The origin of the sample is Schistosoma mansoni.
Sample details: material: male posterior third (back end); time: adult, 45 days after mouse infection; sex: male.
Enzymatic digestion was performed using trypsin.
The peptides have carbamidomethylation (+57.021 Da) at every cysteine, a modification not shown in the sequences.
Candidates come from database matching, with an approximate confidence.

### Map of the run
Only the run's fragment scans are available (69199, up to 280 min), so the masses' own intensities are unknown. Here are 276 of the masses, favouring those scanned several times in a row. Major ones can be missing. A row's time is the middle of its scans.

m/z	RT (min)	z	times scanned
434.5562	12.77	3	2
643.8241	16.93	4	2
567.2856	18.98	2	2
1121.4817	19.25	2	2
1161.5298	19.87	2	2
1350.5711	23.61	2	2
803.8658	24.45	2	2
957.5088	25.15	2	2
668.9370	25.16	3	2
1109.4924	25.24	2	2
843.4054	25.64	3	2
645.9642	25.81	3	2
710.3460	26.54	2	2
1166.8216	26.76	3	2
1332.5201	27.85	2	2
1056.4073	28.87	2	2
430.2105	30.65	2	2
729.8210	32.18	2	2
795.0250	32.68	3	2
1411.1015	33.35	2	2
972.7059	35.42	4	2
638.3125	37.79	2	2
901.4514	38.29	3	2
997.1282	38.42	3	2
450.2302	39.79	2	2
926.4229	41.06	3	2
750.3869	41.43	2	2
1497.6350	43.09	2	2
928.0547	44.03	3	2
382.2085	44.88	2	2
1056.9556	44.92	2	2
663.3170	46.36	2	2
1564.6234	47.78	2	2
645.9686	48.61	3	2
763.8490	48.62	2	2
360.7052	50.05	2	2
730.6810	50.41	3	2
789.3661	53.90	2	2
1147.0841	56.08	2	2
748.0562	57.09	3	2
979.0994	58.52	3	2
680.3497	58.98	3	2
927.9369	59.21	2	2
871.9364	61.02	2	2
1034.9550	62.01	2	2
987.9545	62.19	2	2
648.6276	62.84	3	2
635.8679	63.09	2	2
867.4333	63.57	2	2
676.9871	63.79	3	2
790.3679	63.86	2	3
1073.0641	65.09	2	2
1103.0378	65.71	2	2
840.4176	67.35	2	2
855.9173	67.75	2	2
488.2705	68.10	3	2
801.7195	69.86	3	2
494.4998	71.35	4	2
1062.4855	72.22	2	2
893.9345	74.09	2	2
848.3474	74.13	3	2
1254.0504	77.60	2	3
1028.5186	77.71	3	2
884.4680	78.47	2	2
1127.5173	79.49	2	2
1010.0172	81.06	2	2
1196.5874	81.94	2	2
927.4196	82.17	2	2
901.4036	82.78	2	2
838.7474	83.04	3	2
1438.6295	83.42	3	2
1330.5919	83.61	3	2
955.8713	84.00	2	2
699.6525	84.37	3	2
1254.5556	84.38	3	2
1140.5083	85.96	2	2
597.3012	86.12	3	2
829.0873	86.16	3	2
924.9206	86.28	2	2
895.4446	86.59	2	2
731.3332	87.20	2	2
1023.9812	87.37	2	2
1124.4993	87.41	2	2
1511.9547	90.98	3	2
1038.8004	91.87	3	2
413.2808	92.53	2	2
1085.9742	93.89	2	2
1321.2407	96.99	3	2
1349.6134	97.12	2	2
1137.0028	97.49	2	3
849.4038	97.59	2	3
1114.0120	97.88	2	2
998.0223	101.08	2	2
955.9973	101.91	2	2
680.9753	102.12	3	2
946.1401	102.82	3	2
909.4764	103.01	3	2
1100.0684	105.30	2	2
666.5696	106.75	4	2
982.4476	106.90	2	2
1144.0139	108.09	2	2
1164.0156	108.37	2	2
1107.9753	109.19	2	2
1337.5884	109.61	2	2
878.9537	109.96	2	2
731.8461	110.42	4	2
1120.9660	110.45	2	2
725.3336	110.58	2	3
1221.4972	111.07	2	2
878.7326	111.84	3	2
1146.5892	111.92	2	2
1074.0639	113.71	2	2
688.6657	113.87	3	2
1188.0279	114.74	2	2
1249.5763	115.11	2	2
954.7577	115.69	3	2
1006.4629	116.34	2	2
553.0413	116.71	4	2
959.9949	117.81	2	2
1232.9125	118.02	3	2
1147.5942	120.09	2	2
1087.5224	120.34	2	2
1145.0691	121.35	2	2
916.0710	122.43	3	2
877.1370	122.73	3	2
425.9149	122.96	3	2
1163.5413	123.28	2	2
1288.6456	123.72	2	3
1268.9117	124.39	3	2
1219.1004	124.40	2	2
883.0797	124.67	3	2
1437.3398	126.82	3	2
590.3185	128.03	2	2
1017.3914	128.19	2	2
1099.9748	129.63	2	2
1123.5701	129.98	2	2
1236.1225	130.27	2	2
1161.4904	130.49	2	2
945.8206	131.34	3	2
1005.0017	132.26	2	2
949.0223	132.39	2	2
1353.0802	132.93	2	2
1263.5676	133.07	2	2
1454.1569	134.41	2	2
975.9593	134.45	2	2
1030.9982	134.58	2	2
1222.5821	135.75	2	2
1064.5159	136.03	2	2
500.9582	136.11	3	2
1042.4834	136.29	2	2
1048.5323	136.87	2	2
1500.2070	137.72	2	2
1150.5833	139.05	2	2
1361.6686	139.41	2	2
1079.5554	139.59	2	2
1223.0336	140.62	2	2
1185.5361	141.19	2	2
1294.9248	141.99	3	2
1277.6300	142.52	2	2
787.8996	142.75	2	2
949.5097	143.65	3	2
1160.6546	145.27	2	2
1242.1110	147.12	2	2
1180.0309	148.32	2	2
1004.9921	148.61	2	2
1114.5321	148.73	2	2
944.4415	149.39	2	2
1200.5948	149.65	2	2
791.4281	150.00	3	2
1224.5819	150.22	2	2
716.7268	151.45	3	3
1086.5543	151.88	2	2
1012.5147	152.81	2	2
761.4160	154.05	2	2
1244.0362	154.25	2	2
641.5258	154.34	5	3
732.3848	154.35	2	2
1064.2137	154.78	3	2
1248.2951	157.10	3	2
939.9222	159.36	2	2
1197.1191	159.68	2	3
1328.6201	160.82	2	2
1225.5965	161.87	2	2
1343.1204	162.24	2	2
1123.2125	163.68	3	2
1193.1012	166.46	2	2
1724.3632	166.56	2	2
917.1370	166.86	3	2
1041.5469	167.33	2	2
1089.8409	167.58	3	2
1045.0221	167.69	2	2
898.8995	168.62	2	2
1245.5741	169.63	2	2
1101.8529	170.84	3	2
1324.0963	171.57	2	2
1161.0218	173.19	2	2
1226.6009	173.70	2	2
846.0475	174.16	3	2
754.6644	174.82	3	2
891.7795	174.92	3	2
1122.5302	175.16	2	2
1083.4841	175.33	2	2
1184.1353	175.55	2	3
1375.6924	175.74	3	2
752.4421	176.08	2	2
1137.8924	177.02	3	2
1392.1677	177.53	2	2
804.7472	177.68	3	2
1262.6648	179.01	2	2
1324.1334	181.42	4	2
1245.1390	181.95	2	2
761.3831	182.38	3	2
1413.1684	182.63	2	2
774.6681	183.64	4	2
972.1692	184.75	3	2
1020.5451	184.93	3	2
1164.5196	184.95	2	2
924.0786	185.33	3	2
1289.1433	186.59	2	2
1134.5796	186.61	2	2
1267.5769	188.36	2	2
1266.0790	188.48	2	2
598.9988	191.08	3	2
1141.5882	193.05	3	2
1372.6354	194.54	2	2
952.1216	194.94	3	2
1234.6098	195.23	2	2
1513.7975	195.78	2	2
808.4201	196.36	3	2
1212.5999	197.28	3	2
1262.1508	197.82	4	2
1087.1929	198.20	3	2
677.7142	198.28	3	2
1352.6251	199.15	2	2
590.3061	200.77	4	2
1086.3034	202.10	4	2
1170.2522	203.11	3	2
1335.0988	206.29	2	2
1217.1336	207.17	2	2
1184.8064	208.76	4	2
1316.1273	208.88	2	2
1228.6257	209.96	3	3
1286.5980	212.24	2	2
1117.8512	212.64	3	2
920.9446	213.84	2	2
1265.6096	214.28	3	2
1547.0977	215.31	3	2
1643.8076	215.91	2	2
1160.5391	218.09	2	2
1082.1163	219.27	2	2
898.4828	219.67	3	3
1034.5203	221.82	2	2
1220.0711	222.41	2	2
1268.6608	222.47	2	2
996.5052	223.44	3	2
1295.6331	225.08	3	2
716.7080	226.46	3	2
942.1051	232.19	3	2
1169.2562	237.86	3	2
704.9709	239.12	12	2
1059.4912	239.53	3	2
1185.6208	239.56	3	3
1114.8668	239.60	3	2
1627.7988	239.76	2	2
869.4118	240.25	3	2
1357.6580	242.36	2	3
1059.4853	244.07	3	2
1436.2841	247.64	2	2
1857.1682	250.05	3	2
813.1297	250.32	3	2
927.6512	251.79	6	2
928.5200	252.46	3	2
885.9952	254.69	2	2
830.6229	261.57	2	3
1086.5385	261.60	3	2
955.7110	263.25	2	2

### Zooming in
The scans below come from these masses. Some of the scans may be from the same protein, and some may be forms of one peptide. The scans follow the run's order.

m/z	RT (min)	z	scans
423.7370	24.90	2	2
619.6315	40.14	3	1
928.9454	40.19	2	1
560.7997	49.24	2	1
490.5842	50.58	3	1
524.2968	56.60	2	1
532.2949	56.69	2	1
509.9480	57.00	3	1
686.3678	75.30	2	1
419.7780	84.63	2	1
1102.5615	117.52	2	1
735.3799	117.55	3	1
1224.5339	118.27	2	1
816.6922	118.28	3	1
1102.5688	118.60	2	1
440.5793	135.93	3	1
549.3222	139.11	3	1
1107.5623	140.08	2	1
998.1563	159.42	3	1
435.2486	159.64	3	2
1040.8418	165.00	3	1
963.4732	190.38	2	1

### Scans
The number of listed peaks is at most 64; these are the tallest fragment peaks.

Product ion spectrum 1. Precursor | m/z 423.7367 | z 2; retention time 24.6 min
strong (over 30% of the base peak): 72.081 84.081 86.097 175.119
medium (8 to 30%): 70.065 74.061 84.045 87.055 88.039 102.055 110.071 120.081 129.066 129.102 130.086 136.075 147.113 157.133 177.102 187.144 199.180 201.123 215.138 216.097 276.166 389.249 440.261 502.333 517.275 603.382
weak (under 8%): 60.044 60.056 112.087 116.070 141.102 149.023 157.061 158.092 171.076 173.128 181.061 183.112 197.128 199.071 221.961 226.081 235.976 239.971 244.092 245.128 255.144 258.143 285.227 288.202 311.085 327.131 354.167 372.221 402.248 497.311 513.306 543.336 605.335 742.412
Plausible peptides:
- NETILTR (confidence 99%)
Protein: Glyoxalase domain-containing protein 4 (A0A3Q0KBH1)
Marked peaks:
74.061 imm T
84.045 imm E-H2O
86.097 imm L/I
87.055 a1
102.055 imm E
112.087 imm R-NH3
158.092 y1-NH3
175.119 y1
216.097 a2
226.081 b2-H2O
244.092 b2
276.166 y2
327.131 b3-H2O
372.221 y3-NH3
389.249 y3
502.333 y4
603.382 y5

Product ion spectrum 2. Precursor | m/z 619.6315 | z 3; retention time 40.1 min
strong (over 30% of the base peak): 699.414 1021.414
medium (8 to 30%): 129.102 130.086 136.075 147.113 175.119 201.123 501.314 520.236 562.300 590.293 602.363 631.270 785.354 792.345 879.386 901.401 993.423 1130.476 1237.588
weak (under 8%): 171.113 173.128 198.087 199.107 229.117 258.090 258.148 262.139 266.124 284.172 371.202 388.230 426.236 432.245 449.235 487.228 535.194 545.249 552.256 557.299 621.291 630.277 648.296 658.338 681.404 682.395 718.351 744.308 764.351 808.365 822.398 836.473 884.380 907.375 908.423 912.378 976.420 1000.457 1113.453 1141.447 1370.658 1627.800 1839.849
Plausible peptides:
- NDTRPCYNHPTINVR (confidence 99%)
Protein: Putative 40s ribosomal protein S10 (G4VIL3)
Marked peaks:
136.075 imm Y
171.113 internal PT-CO
175.119 y1
199.107 internal PT
258.090 internal PC
371.202 y3-NH3
388.230 y3
426.236 internal PTIN
487.228 b4
501.314 y4
535.194 internal PCYN
557.299 y9++
602.363 y5
681.404 y6-H2O
682.395 y6-NH3
699.414 y6
744.308 b6
792.345 b13++
836.473 y7
907.375 b7
993.423 a8
1021.414 b8
1141.447 b9-NH3
1370.658 y11
1627.800 y13

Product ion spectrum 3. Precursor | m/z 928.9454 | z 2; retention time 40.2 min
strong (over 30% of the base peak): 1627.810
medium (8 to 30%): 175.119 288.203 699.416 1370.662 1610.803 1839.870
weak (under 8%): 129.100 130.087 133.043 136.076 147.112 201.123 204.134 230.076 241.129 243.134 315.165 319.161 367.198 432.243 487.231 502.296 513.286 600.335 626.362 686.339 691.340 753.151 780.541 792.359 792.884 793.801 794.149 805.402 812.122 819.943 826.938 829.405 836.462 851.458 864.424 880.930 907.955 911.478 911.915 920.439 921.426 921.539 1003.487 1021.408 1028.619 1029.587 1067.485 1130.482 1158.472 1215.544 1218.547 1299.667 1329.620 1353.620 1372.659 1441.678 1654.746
The same neutral mass as scan 2, in a different charge state and at about the same time. Shared peaks include that scan's b4, b8, b13++, y1, y6, y7, y11 and y13.
Plausible peptides:
- NDTRPCYNHPTINVR (confidence 90%)
Protein: Putative 40s ribosomal protein S10 (G4VIL3)
Marked peaks:
133.043 imm C(cam)
136.076 imm Y
175.119 y1
230.076 b2
487.231 b4
699.416 y6
792.359 b13++
805.402 y13-H2O++
836.462 y7
920.439 precursor-NH3++
1021.408 b8
1130.482 a9
1158.472 b9
1353.620 y11-NH3
1370.662 y11
1610.803 y13-NH3
1627.810 y13

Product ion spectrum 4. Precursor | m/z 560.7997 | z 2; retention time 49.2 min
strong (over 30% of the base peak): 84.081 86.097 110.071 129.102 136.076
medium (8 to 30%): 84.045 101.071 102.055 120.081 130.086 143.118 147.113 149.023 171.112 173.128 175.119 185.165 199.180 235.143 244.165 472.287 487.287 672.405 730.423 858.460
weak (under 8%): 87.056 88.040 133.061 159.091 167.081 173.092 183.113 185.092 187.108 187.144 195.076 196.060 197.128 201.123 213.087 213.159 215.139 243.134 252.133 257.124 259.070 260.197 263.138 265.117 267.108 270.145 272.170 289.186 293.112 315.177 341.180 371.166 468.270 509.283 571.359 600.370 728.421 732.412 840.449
Plausible peptides:
- VYEELPTAAK (confidence 99%)
Protein: Adenylosuccinate synthetase (Smp_055990, C4QCD2)
Marked peaks:
84.045 imm E-H2O
84.081 imm K-NH3
86.097 imm L/I
102.055 imm E
129.102 y1-H2O
130.086 y1-NH3
136.076 imm Y
147.113 y1
173.092 internal TA
201.123 y2-NH3
215.139 internal EL-CO
235.143 a2
243.134 internal EL
252.133 internal PTA-H2O
263.138 b2
265.117 internal YE-CO
270.145 internal PTA
289.186 y3
293.112 internal YE
341.180 internal PTAA
487.287 y5
600.370 y6
840.449 y8-H2O
858.460 y8

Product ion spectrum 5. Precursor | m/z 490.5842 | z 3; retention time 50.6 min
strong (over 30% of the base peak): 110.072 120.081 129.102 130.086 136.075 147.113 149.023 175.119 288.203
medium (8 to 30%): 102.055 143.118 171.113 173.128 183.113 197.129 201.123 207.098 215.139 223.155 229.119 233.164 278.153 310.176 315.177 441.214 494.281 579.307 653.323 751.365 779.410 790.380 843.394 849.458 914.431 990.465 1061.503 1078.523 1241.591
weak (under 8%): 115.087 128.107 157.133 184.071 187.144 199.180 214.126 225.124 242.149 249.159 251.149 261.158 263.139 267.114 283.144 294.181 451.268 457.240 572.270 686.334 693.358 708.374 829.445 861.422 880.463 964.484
Plausible peptides:
- VANRNETIDFYK (confidence 99%)
Protein: Glyoxalase domain-containing protein 4 (A0A3Q0KBH1)
Marked peaks:
102.055 imm E
120.081 imm F
129.102 y1-H2O
130.086 y1-NH3
136.075 imm Y
143.118 a2
147.113 y1
171.113 b2
278.153 b5++
310.176 y2
457.240 y3
572.270 y4
880.463 b8-H2O
Apparently also in the isolation window: NNYNDRFEEIR, 3+, precursor 490.56. Ions: y1 175.119, y2 288.203, y5 693.358, y6 849.458, y7 964.484, y8 1078.523, y9 1241.591

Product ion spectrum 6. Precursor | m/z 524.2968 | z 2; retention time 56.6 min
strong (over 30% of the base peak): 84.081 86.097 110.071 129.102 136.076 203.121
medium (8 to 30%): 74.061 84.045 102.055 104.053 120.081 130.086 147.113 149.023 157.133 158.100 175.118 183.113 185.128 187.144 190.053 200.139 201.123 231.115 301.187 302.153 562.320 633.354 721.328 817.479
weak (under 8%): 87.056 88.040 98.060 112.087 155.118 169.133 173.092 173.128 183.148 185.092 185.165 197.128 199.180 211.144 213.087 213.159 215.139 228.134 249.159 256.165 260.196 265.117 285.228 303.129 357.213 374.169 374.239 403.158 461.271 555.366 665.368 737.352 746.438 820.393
Plausible peptides:
- MVALATSNLK (confidence 99%)
Protein: Glyoxalase domain-containing protein 4 (A0A3Q0KBH1)
Marked peaks:
74.061 imm T
84.081 imm K-NH3
86.097 imm L/I
87.056 imm N
104.053 imm M
129.102 y1-H2O
130.086 y1-NH3
147.113 y1
203.121 a2
231.115 b2
256.165 internal ALA
260.196 y2
302.153 b3
303.129 internal TSN
357.213 y3-NH3
374.169 internal ATSN
374.239 y3
461.271 y4
562.320 y5
633.354 y6
746.438 y7
817.479 y8

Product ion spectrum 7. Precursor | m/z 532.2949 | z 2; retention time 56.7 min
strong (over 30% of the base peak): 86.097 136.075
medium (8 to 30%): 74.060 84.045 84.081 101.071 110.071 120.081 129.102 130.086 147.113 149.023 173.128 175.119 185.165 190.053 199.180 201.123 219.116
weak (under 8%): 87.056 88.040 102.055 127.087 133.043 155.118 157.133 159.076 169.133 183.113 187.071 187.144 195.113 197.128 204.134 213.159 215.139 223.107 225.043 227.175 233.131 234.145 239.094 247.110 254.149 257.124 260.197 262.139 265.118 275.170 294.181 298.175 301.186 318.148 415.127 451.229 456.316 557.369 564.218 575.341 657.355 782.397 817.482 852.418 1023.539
Relative to scan 6, this peptide measures about 16.00 Da heavier. The peaks in common include scan 6's y1, y2 and y8. Shifted by that mass: that scan's b2 to 247.110, b3 to 318.148.
Plausible peptides:
- M[Oxidation]VALATSNLK (confidence 90%)
Protein: Glyoxalase domain-containing protein 4 (A0A3Q0KBH1)
Marked peaks:
74.060 imm T
84.081 imm K-NH3
86.097 imm L/I
87.056 imm N
129.102 y1-H2O
130.086 y1-NH3
147.113 y1
183.113 b2-CH4SO
219.116 a2
247.110 b2
254.149 b3-CH4SO
260.197 y2
318.148 b3
817.482 y8

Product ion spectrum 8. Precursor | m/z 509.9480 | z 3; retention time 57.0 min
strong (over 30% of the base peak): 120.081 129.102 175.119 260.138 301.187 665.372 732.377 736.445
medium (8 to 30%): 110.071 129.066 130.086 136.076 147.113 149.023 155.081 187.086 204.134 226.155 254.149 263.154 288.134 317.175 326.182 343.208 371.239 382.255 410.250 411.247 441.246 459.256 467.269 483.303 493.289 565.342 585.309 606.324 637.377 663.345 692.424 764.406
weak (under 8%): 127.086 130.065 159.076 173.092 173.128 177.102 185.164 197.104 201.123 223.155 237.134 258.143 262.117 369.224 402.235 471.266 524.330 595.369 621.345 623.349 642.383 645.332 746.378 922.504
Plausible peptides:
- RGPVTPGVTGFGTPGK (confidence 99%)
Protein: Putative 40s ribosomal protein S10 (G4VIL3)
Marked peaks:
120.081 imm F
129.102 y1-H2O
130.086 y1-NH3
147.113 y1
197.104 b2-NH3
204.134 y2
254.149 internal GPV
258.143 internal GVT
262.117 internal GFG
301.187 y3
382.255 a4
402.235 y4
410.250 b4
441.246 y5-H2O
459.256 y5
493.289 b5-H2O
606.324 y6
637.377 a7
645.332 y7-H2O
663.345 y7
665.372 b7
746.378 y8-H2O
922.504 b10

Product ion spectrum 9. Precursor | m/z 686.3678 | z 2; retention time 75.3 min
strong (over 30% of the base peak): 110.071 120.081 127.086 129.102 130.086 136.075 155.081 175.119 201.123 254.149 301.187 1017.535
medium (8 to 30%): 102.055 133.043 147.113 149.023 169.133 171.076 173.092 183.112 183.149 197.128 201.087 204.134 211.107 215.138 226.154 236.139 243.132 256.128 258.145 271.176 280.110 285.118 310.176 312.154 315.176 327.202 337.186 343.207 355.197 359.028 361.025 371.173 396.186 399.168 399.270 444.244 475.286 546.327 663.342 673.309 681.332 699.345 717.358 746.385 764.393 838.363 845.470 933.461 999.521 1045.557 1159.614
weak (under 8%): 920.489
Relative to scan 8, the neutral mass is about 156.10 Da lighter. Recurring here: that scan's y1, y2, y3 and y7. Moved by the same mass: that scan's b4 to 254.149 (b3 here).
Plausible peptides:
- GPVTPGVTGFGTPGK (confidence 99%)
Protein: Putative 40s ribosomal protein S10 (G4VIL3)
Marked peaks:
120.081 imm F
127.086 a2
129.102 y1-H2O
130.086 y1-NH3
147.113 y1
155.081 b2
169.133 internal PV-CO
183.112 internal VT-H2O
197.128 internal PV
201.123 internal VT
204.134 y2
226.154 a3
236.139 b3-H2O
254.149 b3
256.128 internal TPG
258.145 internal GVT
301.187 y3
327.202 a4
337.186 b4-H2O
355.197 b4
663.342 y7
746.385 y8-H2O
764.393 y8
920.489 y10
999.521 y11-H2O
1017.535 y11

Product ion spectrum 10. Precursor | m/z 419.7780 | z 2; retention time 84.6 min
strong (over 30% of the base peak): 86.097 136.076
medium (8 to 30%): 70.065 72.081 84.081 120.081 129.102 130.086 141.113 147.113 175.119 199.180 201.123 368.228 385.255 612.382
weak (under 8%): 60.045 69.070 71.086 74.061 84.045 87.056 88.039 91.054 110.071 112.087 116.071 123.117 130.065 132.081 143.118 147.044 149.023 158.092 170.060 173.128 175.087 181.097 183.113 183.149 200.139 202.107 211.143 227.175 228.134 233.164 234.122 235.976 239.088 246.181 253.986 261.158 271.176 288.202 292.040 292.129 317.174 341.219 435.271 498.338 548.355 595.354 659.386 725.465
Plausible peptides:
- LLNIPIR (confidence 95%)
Protein: Adenylosuccinate synthetase (Smp_055990, C4QCD2)
Marked peaks:
70.065 imm P
86.097 imm L/I
87.056 imm N
112.087 imm R-NH3
158.092 y1-NH3
175.119 y1
183.149 internal IP-CO
199.180 a2
200.139 internal LN-CO
211.143 internal IP
227.175 b2
228.134 internal LN
271.176 y2-NH3
288.202 y2
341.219 b3
368.228 y3-NH3
385.255 y3
498.338 y4
595.354 y5-NH3
612.382 y5
725.465 y6

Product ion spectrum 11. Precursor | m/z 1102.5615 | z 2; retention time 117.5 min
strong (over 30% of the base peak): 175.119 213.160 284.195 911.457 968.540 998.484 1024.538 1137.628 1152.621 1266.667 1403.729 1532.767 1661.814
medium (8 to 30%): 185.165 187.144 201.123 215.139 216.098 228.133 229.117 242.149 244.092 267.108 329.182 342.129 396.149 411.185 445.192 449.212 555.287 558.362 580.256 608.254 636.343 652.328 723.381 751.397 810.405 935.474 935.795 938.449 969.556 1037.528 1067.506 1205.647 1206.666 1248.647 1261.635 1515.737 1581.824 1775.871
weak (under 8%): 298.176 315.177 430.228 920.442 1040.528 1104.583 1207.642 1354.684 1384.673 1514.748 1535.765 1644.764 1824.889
Plausible peptides:
- TLTNLEEHEILTSSGLYQR (confidence 99%)
Protein: NDRG4 protein (S33 family) (A0A5K4EMY6)
Marked peaks:
175.119 y1
187.144 a2
215.139 b2
216.098 internal TN
228.133 internal NL
267.108 internal EH
298.176 b3-H2O
329.182 internal LTN
396.149 internal EEH
430.228 b4
449.212 y3-NH3
636.343 y5
723.381 y6
810.405 y7
911.457 y8
920.442 b8-H2O
938.449 b8
1024.538 y9
1067.506 b9
1137.628 y10
1248.647 y11-H2O
1266.667 y11
1403.729 y12
1514.748 y13-H2O
1515.737 y13-NH3
1532.767 y13
1644.764 y14-NH3
1661.814 y14

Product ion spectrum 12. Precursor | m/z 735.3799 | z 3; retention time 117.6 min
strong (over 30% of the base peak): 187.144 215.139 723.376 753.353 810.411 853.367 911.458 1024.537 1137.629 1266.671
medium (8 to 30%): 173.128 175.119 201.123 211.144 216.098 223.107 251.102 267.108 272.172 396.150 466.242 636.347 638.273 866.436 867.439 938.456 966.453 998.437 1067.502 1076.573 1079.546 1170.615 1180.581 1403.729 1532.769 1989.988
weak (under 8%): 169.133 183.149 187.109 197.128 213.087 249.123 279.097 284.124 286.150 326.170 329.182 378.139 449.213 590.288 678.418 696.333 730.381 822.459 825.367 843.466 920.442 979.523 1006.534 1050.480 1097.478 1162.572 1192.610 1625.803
Same neutral mass as scan 11, at another charge and at about the same time. The peaks in common include scan 11's y6, y7, y8, y9, y10, y11, y12 and y13.
Plausible peptides:
- TLTNLEEHEILTSSGLYQR (confidence 99%)
Protein: NDRG4 protein (S33 family) (A0A5K4EMY6)
Marked peaks:
175.119 y1
187.144 a2
197.128 b2-H2O
215.139 b2
216.098 internal TN
267.108 internal EH
286.150 y2-NH3
329.182 internal LTN
378.139 internal EEH-H2O
396.150 internal EEH
449.213 y3-NH3
466.242 y3
636.347 y5
723.376 y6
810.411 y7
911.458 y8
920.442 b8-H2O
938.456 b8
1006.534 y9-H2O
1024.537 y9
1050.480 b9-NH3
1067.502 b9
1137.629 y10
1162.572 b10-H2O
1180.581 b10
1266.671 y11
1403.729 y12
1532.769 y13
1625.803 b15
1989.988 y17

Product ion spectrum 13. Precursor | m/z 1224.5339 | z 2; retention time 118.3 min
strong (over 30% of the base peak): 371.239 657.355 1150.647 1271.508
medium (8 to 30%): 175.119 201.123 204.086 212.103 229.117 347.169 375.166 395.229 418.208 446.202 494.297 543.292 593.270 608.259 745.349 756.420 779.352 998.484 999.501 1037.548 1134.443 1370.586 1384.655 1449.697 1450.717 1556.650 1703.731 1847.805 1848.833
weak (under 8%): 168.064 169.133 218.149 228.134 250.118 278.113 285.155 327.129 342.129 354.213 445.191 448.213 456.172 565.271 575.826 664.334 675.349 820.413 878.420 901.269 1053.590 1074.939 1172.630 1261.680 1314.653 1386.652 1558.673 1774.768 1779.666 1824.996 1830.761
Plausible peptides:
- VEAPGGYAFWVHNCDSDGDPVR (confidence 99%)
Protein: Glyoxalase domain-containing protein 4 (A0A3Q0KBH1)
Marked peaks:
175.119 y1
201.123 a2
212.103 internal PGG
229.117 b2
278.113 internal GGY
354.213 y3-NH3
371.239 y3
375.166 internal PGGY
446.202 internal PGGYA
543.292 y5
593.270 internal PGGYAF
745.349 b8
1134.443 y10
1271.508 y11
1370.586 y12
1556.650 y13
1703.731 b15
1774.768 y15

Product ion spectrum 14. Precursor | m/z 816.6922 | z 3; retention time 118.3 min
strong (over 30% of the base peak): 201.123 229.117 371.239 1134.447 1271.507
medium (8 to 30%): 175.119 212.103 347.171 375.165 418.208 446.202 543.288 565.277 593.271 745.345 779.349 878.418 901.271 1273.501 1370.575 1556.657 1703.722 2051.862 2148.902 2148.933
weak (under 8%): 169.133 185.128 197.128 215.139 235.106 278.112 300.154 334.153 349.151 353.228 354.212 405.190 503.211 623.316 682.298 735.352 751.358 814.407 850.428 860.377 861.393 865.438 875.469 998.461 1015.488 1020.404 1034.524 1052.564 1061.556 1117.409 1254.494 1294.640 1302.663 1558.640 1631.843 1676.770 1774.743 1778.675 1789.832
Same neutral mass as scan 13, at another charge and at about the same time. The peaks in common include scan 13's y1, y3, y5, y10, y11, y12, y13 and y15.
Plausible peptides:
- VEAPGGYAFWVHNCDSDGDPVR (confidence 99%)
Protein: Glyoxalase domain-containing protein 4 (A0A3Q0KBH1)
Marked peaks:
169.133 internal PV-CO
175.119 y1
197.128 internal PV
201.123 a2
212.103 internal PGG
229.117 b2
235.106 internal YA
278.112 internal GGY
300.154 b3
334.153 internal FW
349.151 internal GGYA
353.228 y3-H2O
354.212 y3-NH3
371.239 y3
375.165 internal PGGY
405.190 internal AFW
446.202 internal PGGYA
543.288 y5
593.271 internal PGGYAF
745.345 b8
860.377 y8
1020.404 y9
1134.447 y10
1271.507 y11
1370.575 y12
1556.657 y13
1703.722 b15
1774.743 y15
2051.862 y18
2148.933 y19

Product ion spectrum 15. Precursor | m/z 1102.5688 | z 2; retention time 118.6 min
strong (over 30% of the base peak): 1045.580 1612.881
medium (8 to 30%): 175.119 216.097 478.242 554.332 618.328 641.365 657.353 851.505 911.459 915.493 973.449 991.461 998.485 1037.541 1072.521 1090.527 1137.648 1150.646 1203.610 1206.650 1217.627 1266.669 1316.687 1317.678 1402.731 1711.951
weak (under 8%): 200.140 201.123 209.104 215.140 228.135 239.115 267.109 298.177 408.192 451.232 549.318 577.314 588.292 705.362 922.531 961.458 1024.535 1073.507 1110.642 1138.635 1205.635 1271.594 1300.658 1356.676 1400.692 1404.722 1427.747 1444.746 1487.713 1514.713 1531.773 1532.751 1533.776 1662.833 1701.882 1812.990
The same neutral mass as scan 12, in a different charge state. Recurring here: that scan's b2, y1, y8, y9, y10, y11 and y13.
Plausible peptides:
- TLTNLEEHEILTSSGLYQR (confidence 90%)
Protein: NDRG4 protein (S33 family) (A0A5K4EMY6)
Marked peaks:
175.119 y1
215.140 b2
298.177 b3-H2O
705.362 y6-H2O
911.459 y8
1024.535 y9
1137.648 y10
1266.669 y11
1532.751 y13

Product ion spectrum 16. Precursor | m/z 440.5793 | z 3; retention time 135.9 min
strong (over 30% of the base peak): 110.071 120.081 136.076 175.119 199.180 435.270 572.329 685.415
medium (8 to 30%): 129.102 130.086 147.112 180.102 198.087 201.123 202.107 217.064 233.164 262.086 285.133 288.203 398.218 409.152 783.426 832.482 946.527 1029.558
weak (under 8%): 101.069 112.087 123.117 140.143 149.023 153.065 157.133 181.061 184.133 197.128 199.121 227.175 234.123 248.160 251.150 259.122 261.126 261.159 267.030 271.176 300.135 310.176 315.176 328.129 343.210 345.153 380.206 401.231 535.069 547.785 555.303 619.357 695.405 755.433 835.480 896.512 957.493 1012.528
Plausible peptides:
- LIM[Oxidation]NFLHFLR (confidence 99%)
Protein: NDRG4 protein (S33 family) (A0A5K4EMY6)
Marked peaks:
110.071 imm H
112.087 imm R-NH3
120.081 imm F
175.119 y1
199.180 a2
227.175 b2
233.164 internal FL-CO
251.150 internal LH
261.126 internal IM[Oxidation]
261.159 internal FL
262.086 internal M[Oxidation]N
271.176 y2-NH3
285.133 internal HF
288.203 y2
343.210 y5++
398.218 internal FLH
409.152 internal M[Oxidation]NF
435.270 y3
555.303 y4-NH3
572.329 y4
685.415 y5
832.482 y6
946.527 y7
1029.558 y8-CH4SO

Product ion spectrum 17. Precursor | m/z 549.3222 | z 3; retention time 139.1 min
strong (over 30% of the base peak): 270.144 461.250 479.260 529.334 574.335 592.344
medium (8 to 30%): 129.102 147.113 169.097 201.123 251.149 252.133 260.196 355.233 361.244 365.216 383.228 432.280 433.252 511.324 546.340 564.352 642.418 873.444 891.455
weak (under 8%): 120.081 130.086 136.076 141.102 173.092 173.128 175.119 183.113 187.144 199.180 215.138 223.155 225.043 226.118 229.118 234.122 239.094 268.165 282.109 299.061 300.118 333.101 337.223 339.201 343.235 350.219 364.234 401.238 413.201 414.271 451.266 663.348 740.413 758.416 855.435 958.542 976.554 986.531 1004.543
Plausible peptides:
- EVLHLPSDIIPATLK (confidence 99%)
Protein: Putative 40s ribosomal protein S10 (G4VIL3)
Marked peaks:
129.102 y1-H2O
130.086 y1-NH3
141.102 internal PA-CO
147.113 y1
169.097 internal PA
173.092 internal AT
187.144 internal TL-CO
201.123 a2
215.138 internal TL
223.155 internal LH-CO
229.118 b2
251.149 internal LH
252.133 internal PAT-H2O
260.196 y2
270.144 internal PAT
282.109 internal PSD-H2O
300.118 internal PSD
343.235 y3-H2O
350.219 internal VLH
361.244 y3
364.234 internal LHL
383.228 internal IPAT
413.201 internal LPSD
414.271 y4-H2O
432.280 y4
451.266 a4
461.250 b4-H2O
479.260 b4
511.324 y5-H2O
529.334 y5
564.352 a5
574.335 b5-H2O
592.344 b5
642.418 y6
758.416 b7-H2O
873.444 b8-H2O
891.455 b8
986.531 b9-H2O
1004.543 b9

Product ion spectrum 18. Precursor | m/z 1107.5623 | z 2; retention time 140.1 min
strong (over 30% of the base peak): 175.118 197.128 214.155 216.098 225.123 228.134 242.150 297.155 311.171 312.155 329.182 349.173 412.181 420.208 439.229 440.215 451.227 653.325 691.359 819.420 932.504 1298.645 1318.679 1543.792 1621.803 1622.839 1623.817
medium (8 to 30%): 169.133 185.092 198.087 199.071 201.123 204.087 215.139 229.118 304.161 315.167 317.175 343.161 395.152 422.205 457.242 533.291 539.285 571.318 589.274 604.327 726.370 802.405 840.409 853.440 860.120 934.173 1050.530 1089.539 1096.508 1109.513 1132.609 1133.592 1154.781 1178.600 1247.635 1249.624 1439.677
Plausible peptides:
- QLSQVDPQADSLLQSAIASDK (confidence 99%)
Protein: Glyoxalase domain-containing protein 4 (A0A3Q0KBH1)
Marked peaks:
198.087 internal SQ-H2O
201.123 internal LS
214.155 a2
216.098 internal SQ
225.123 b2-NH3
228.134 internal QV
242.150 b2
297.155 internal PQA
311.171 b3-H2O
312.155 b3-NH3
315.167 internal SQV
329.182 b3
343.161 internal QVD
349.173 y3
412.181 internal DPQA
420.208 y4
439.229 b4-H2O
440.215 b4-NH3
457.242 b4
533.291 y5
539.285 b5-NH3
604.327 y6
653.325 b6-H2O
691.359 y7
819.420 y8
932.504 y9
1132.609 y11
1247.635 y12
1318.679 y13
1543.792 y15

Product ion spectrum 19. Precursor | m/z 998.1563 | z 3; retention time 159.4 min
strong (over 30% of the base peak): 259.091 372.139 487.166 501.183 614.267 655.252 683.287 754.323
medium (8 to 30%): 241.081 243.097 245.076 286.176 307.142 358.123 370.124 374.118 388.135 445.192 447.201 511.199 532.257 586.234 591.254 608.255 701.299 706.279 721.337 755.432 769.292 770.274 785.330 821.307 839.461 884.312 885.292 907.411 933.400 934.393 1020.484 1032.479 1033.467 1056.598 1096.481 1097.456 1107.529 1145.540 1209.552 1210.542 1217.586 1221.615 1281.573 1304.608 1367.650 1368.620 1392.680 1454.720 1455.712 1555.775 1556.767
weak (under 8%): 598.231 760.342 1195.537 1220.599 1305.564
Plausible peptides:
- TAIITYHDIGTNHTSFLSLFNNPEMR (confidence 90%)
Protein: NDRG4 protein (S33 family) (A0A5K4EMY6)
Marked peaks:
286.176 b3
532.257 y4
760.342 y6
907.411 y7
1020.484 y8
1107.529 y9
1220.599 y10
1367.650 y11
1454.720 y12
1455.712 y12 M+1
1555.775 y13
1556.767 y13 M+1

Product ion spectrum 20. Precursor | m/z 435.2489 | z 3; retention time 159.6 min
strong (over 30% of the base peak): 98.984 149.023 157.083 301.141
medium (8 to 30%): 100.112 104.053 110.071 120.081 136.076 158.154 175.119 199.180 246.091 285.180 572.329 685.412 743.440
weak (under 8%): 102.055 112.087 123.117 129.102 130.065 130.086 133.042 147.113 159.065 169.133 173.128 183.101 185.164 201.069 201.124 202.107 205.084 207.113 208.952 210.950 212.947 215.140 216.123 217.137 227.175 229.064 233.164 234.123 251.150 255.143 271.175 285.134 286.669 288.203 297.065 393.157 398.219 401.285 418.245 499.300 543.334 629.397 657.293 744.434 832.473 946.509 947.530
Against scan 16, the neutral mass is about 15.99 Da lighter. The peaks in common include scan 16's b2, y1, y2, y4, y5 and y6.
Plausible peptides:
- LIMNFLHFLR (confidence 99%)
Protein: NDRG4 protein (S33 family) (A0A5K4EMY6)
Marked peaks:
104.053 imm M
110.071 imm H
112.087 imm R-NH3
120.081 imm F
175.119 y1
199.180 a2
227.175 b2
271.175 y2-NH3
286.669 y4++
288.203 y2
393.157 internal MNF
398.219 internal FLH
418.245 y3-NH3
572.329 y4
685.412 y5
832.473 y6

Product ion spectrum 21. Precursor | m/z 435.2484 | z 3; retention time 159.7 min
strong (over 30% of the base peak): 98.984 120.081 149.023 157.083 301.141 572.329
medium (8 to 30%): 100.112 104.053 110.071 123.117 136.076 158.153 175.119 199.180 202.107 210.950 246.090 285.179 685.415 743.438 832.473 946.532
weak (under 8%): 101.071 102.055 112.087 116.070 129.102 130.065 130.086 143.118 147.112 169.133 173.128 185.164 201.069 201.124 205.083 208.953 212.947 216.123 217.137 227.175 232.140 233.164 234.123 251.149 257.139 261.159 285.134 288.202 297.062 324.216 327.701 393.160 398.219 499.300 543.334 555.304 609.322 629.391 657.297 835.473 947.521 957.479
Same precursor as scan 20 and at about the same time. Recurring here: scan 20's b2, y1, y2, y4 and y5.
Plausible peptides:
- LIMNFLHFLR (confidence 99%)
Protein: NDRG4 protein (S33 family) (A0A5K4EMY6)
Marked peaks:
104.053 imm M
110.071 imm H
112.087 imm R-NH3
120.081 imm F
175.119 y1
199.180 a2
227.175 b2
288.202 y2
393.160 internal MNF
398.219 internal FLH
555.304 y4-NH3
572.329 y4
685.415 y5
946.532 y7

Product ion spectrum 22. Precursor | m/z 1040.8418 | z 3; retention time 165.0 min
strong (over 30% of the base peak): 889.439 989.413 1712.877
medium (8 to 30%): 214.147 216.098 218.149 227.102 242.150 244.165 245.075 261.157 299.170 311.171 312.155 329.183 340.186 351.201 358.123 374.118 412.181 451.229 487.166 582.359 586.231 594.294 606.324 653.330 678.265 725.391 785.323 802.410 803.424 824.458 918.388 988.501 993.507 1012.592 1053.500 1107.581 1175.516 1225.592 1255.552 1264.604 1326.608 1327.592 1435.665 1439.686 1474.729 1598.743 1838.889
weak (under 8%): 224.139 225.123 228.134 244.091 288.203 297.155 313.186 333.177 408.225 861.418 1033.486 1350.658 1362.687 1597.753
Compared with scan 18, this peptide measures about 906.39 Da heavier. Shared peaks include scan 18's b2 and b3. Shifted by that mass: scan 18's y3 to 1255.552 (y10 here), y4 to 1326.608 (y11 here), y5 to 1439.686 (y12 here), y7 to 1597.753 (y14 here), y9 to 1838.889 (y16 here).
Plausible peptides:
- QLSQVDPQADSLLQSAIASDKSDEWFNK (confidence 90%)
Protein: Glyoxalase domain-containing protein 4 (A0A3Q0KBH1)
Marked peaks:
224.139 b2-H2O
225.123 b2-NH3
242.150 b2
261.157 y2
297.155 internal PQA
311.171 b3-H2O
312.155 b3-NH3
329.183 b3
408.225 y3
412.181 internal DPQA
653.330 b6-H2O
1053.500 y8
1225.592 y22++
1255.552 y10
1264.604 b12-H2O
1326.608 y11
1439.686 y12
1597.753 y14
1598.743 y14 M+1
1838.889 y16

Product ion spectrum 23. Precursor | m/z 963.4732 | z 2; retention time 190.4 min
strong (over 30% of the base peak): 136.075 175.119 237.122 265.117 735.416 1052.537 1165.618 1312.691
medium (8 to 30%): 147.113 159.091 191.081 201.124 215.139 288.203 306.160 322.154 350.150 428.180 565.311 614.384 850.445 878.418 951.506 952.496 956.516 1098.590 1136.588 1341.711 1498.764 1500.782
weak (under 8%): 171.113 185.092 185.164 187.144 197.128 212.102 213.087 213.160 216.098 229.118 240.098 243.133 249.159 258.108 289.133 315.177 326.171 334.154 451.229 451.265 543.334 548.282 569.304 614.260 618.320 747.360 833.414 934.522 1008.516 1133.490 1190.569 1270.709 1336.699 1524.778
Plausible peptides:
- TYYWFLTTDGINYLR (confidence 99%)
Protein: Putative 40s ribosomal protein S10 (G4VIL3)
Marked peaks:
136.075 imm Y
159.091 imm W
171.113 internal GI
175.119 y1
187.144 internal LT-CO
197.128 internal LT-H2O
215.139 internal LT
237.122 a2
265.117 b2
288.203 y2
306.160 internal WF-CO
322.154 internal YW-CO
334.154 internal WF
350.150 internal YW
428.180 b3
451.265 y3
548.282 y4-NH3
565.311 y4
614.260 b4
735.416 y6
833.414 y7-NH3
850.445 y7
1052.537 y9
1165.618 y10
1312.691 y11
1498.764 y12

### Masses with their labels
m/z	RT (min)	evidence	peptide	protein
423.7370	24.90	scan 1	NETILTR	Glyoxalase domain-containing protein 4 (A0A3Q0KBH1)
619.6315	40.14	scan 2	NDTRPCYNHPTINVR	Putative 40s ribosomal protein S10 (G4VIL3)
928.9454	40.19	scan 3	NDTRPCYNHPTINVR	Putative 40s ribosomal protein S10 (G4VIL3)
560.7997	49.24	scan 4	VYEELPTAAK	Smp_055990
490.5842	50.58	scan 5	VANRNETIDFYK	Glyoxalase domain-containing protein 4 (A0A3Q0KBH1)
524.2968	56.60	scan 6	MVALATSNLK	Glyoxalase domain-containing protein 4 (A0A3Q0KBH1)
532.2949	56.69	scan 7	M[Oxidation]VALATSNLK	Glyoxalase domain-containing protein 4 (A0A3Q0KBH1)
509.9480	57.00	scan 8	RGPVTPGVTGFGTPGK	Putative 40s ribosomal protein S10 (G4VIL3)
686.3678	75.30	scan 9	GPVTPGVTGFGTPGK	Putative 40s ribosomal protein S10 (G4VIL3)
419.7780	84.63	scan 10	LLNIPIR	Smp_055990
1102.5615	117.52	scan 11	TLTNLEEHEILTSSGLYQR	NDRG4 protein (S33 family) (A0A5K4EMY6)
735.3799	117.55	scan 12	TLTNLEEHEILTSSGLYQR	NDRG4 protein (S33 family) (A0A5K4EMY6)
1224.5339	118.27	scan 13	VEAPGGYAFWVHNCDSDGDPVR	Glyoxalase domain-containing protein 4 (A0A3Q0KBH1)
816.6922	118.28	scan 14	VEAPGGYAFWVHNCDSDGDPVR	Glyoxalase domain-containing protein 4 (A0A3Q0KBH1)
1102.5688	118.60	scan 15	TLTNLEEHEILTSSGLYQR	NDRG4 protein (S33 family) (A0A5K4EMY6)
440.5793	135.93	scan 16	LIM[Oxidation]NFLHFLR	NDRG4 protein (S33 family) (A0A5K4EMY6)
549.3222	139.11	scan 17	EVLHLPSDIIPATLK	Putative 40s ribosomal protein S10 (G4VIL3)
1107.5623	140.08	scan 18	QLSQVDPQADSLLQSAIASDK	Glyoxalase domain-containing protein 4 (A0A3Q0KBH1)
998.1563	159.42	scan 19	TAIITYHDIGTNHTSFLSLFNNPEMR	NDRG4 protein (S33 family) (A0A5K4EMY6)
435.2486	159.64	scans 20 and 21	LIMNFLHFLR	NDRG4 protein (S33 family) (A0A5K4EMY6)
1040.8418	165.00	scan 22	QLSQVDPQADSLLQSAIASDKSDEWFNK	Glyoxalase domain-containing protein 4 (A0A3Q0KBH1)
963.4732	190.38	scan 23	TYYWFLTTDGINYLR	Putative 40s ribosomal protein S10 (G4VIL3)

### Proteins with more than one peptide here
- Scans 1, 5, 6, 7, 13, 14, 18 and 22: 6 peptides of Glyoxalase domain-containing protein 4 (A0A3Q0KBH1). These scans cover residues 13-24, 117-148, 219-225 and 260-287 of its 294 residues.
- Scans 2, 3, 8, 9, 17 and 23: 5 peptides of Putative 40s ribosomal protein S10 (G4VIL3). These scans cover residues 25-39, 64-93 and 123-138 of its 159 residues.
- Scans 4 and 10: 2 peptides of Adenylosuccinate synthetase (Smp_055990, C4QCD2). These scans cover residues 386-395 and 404-410 of its 426 residues.
- Scans 11, 12, 15, 16, 19, 20 and 21: 3 peptides of NDRG4 protein (S33 family) (A0A5K4EMY6). These scans cover residues 37-55, 65-90 and 372-381 of its 424 residues.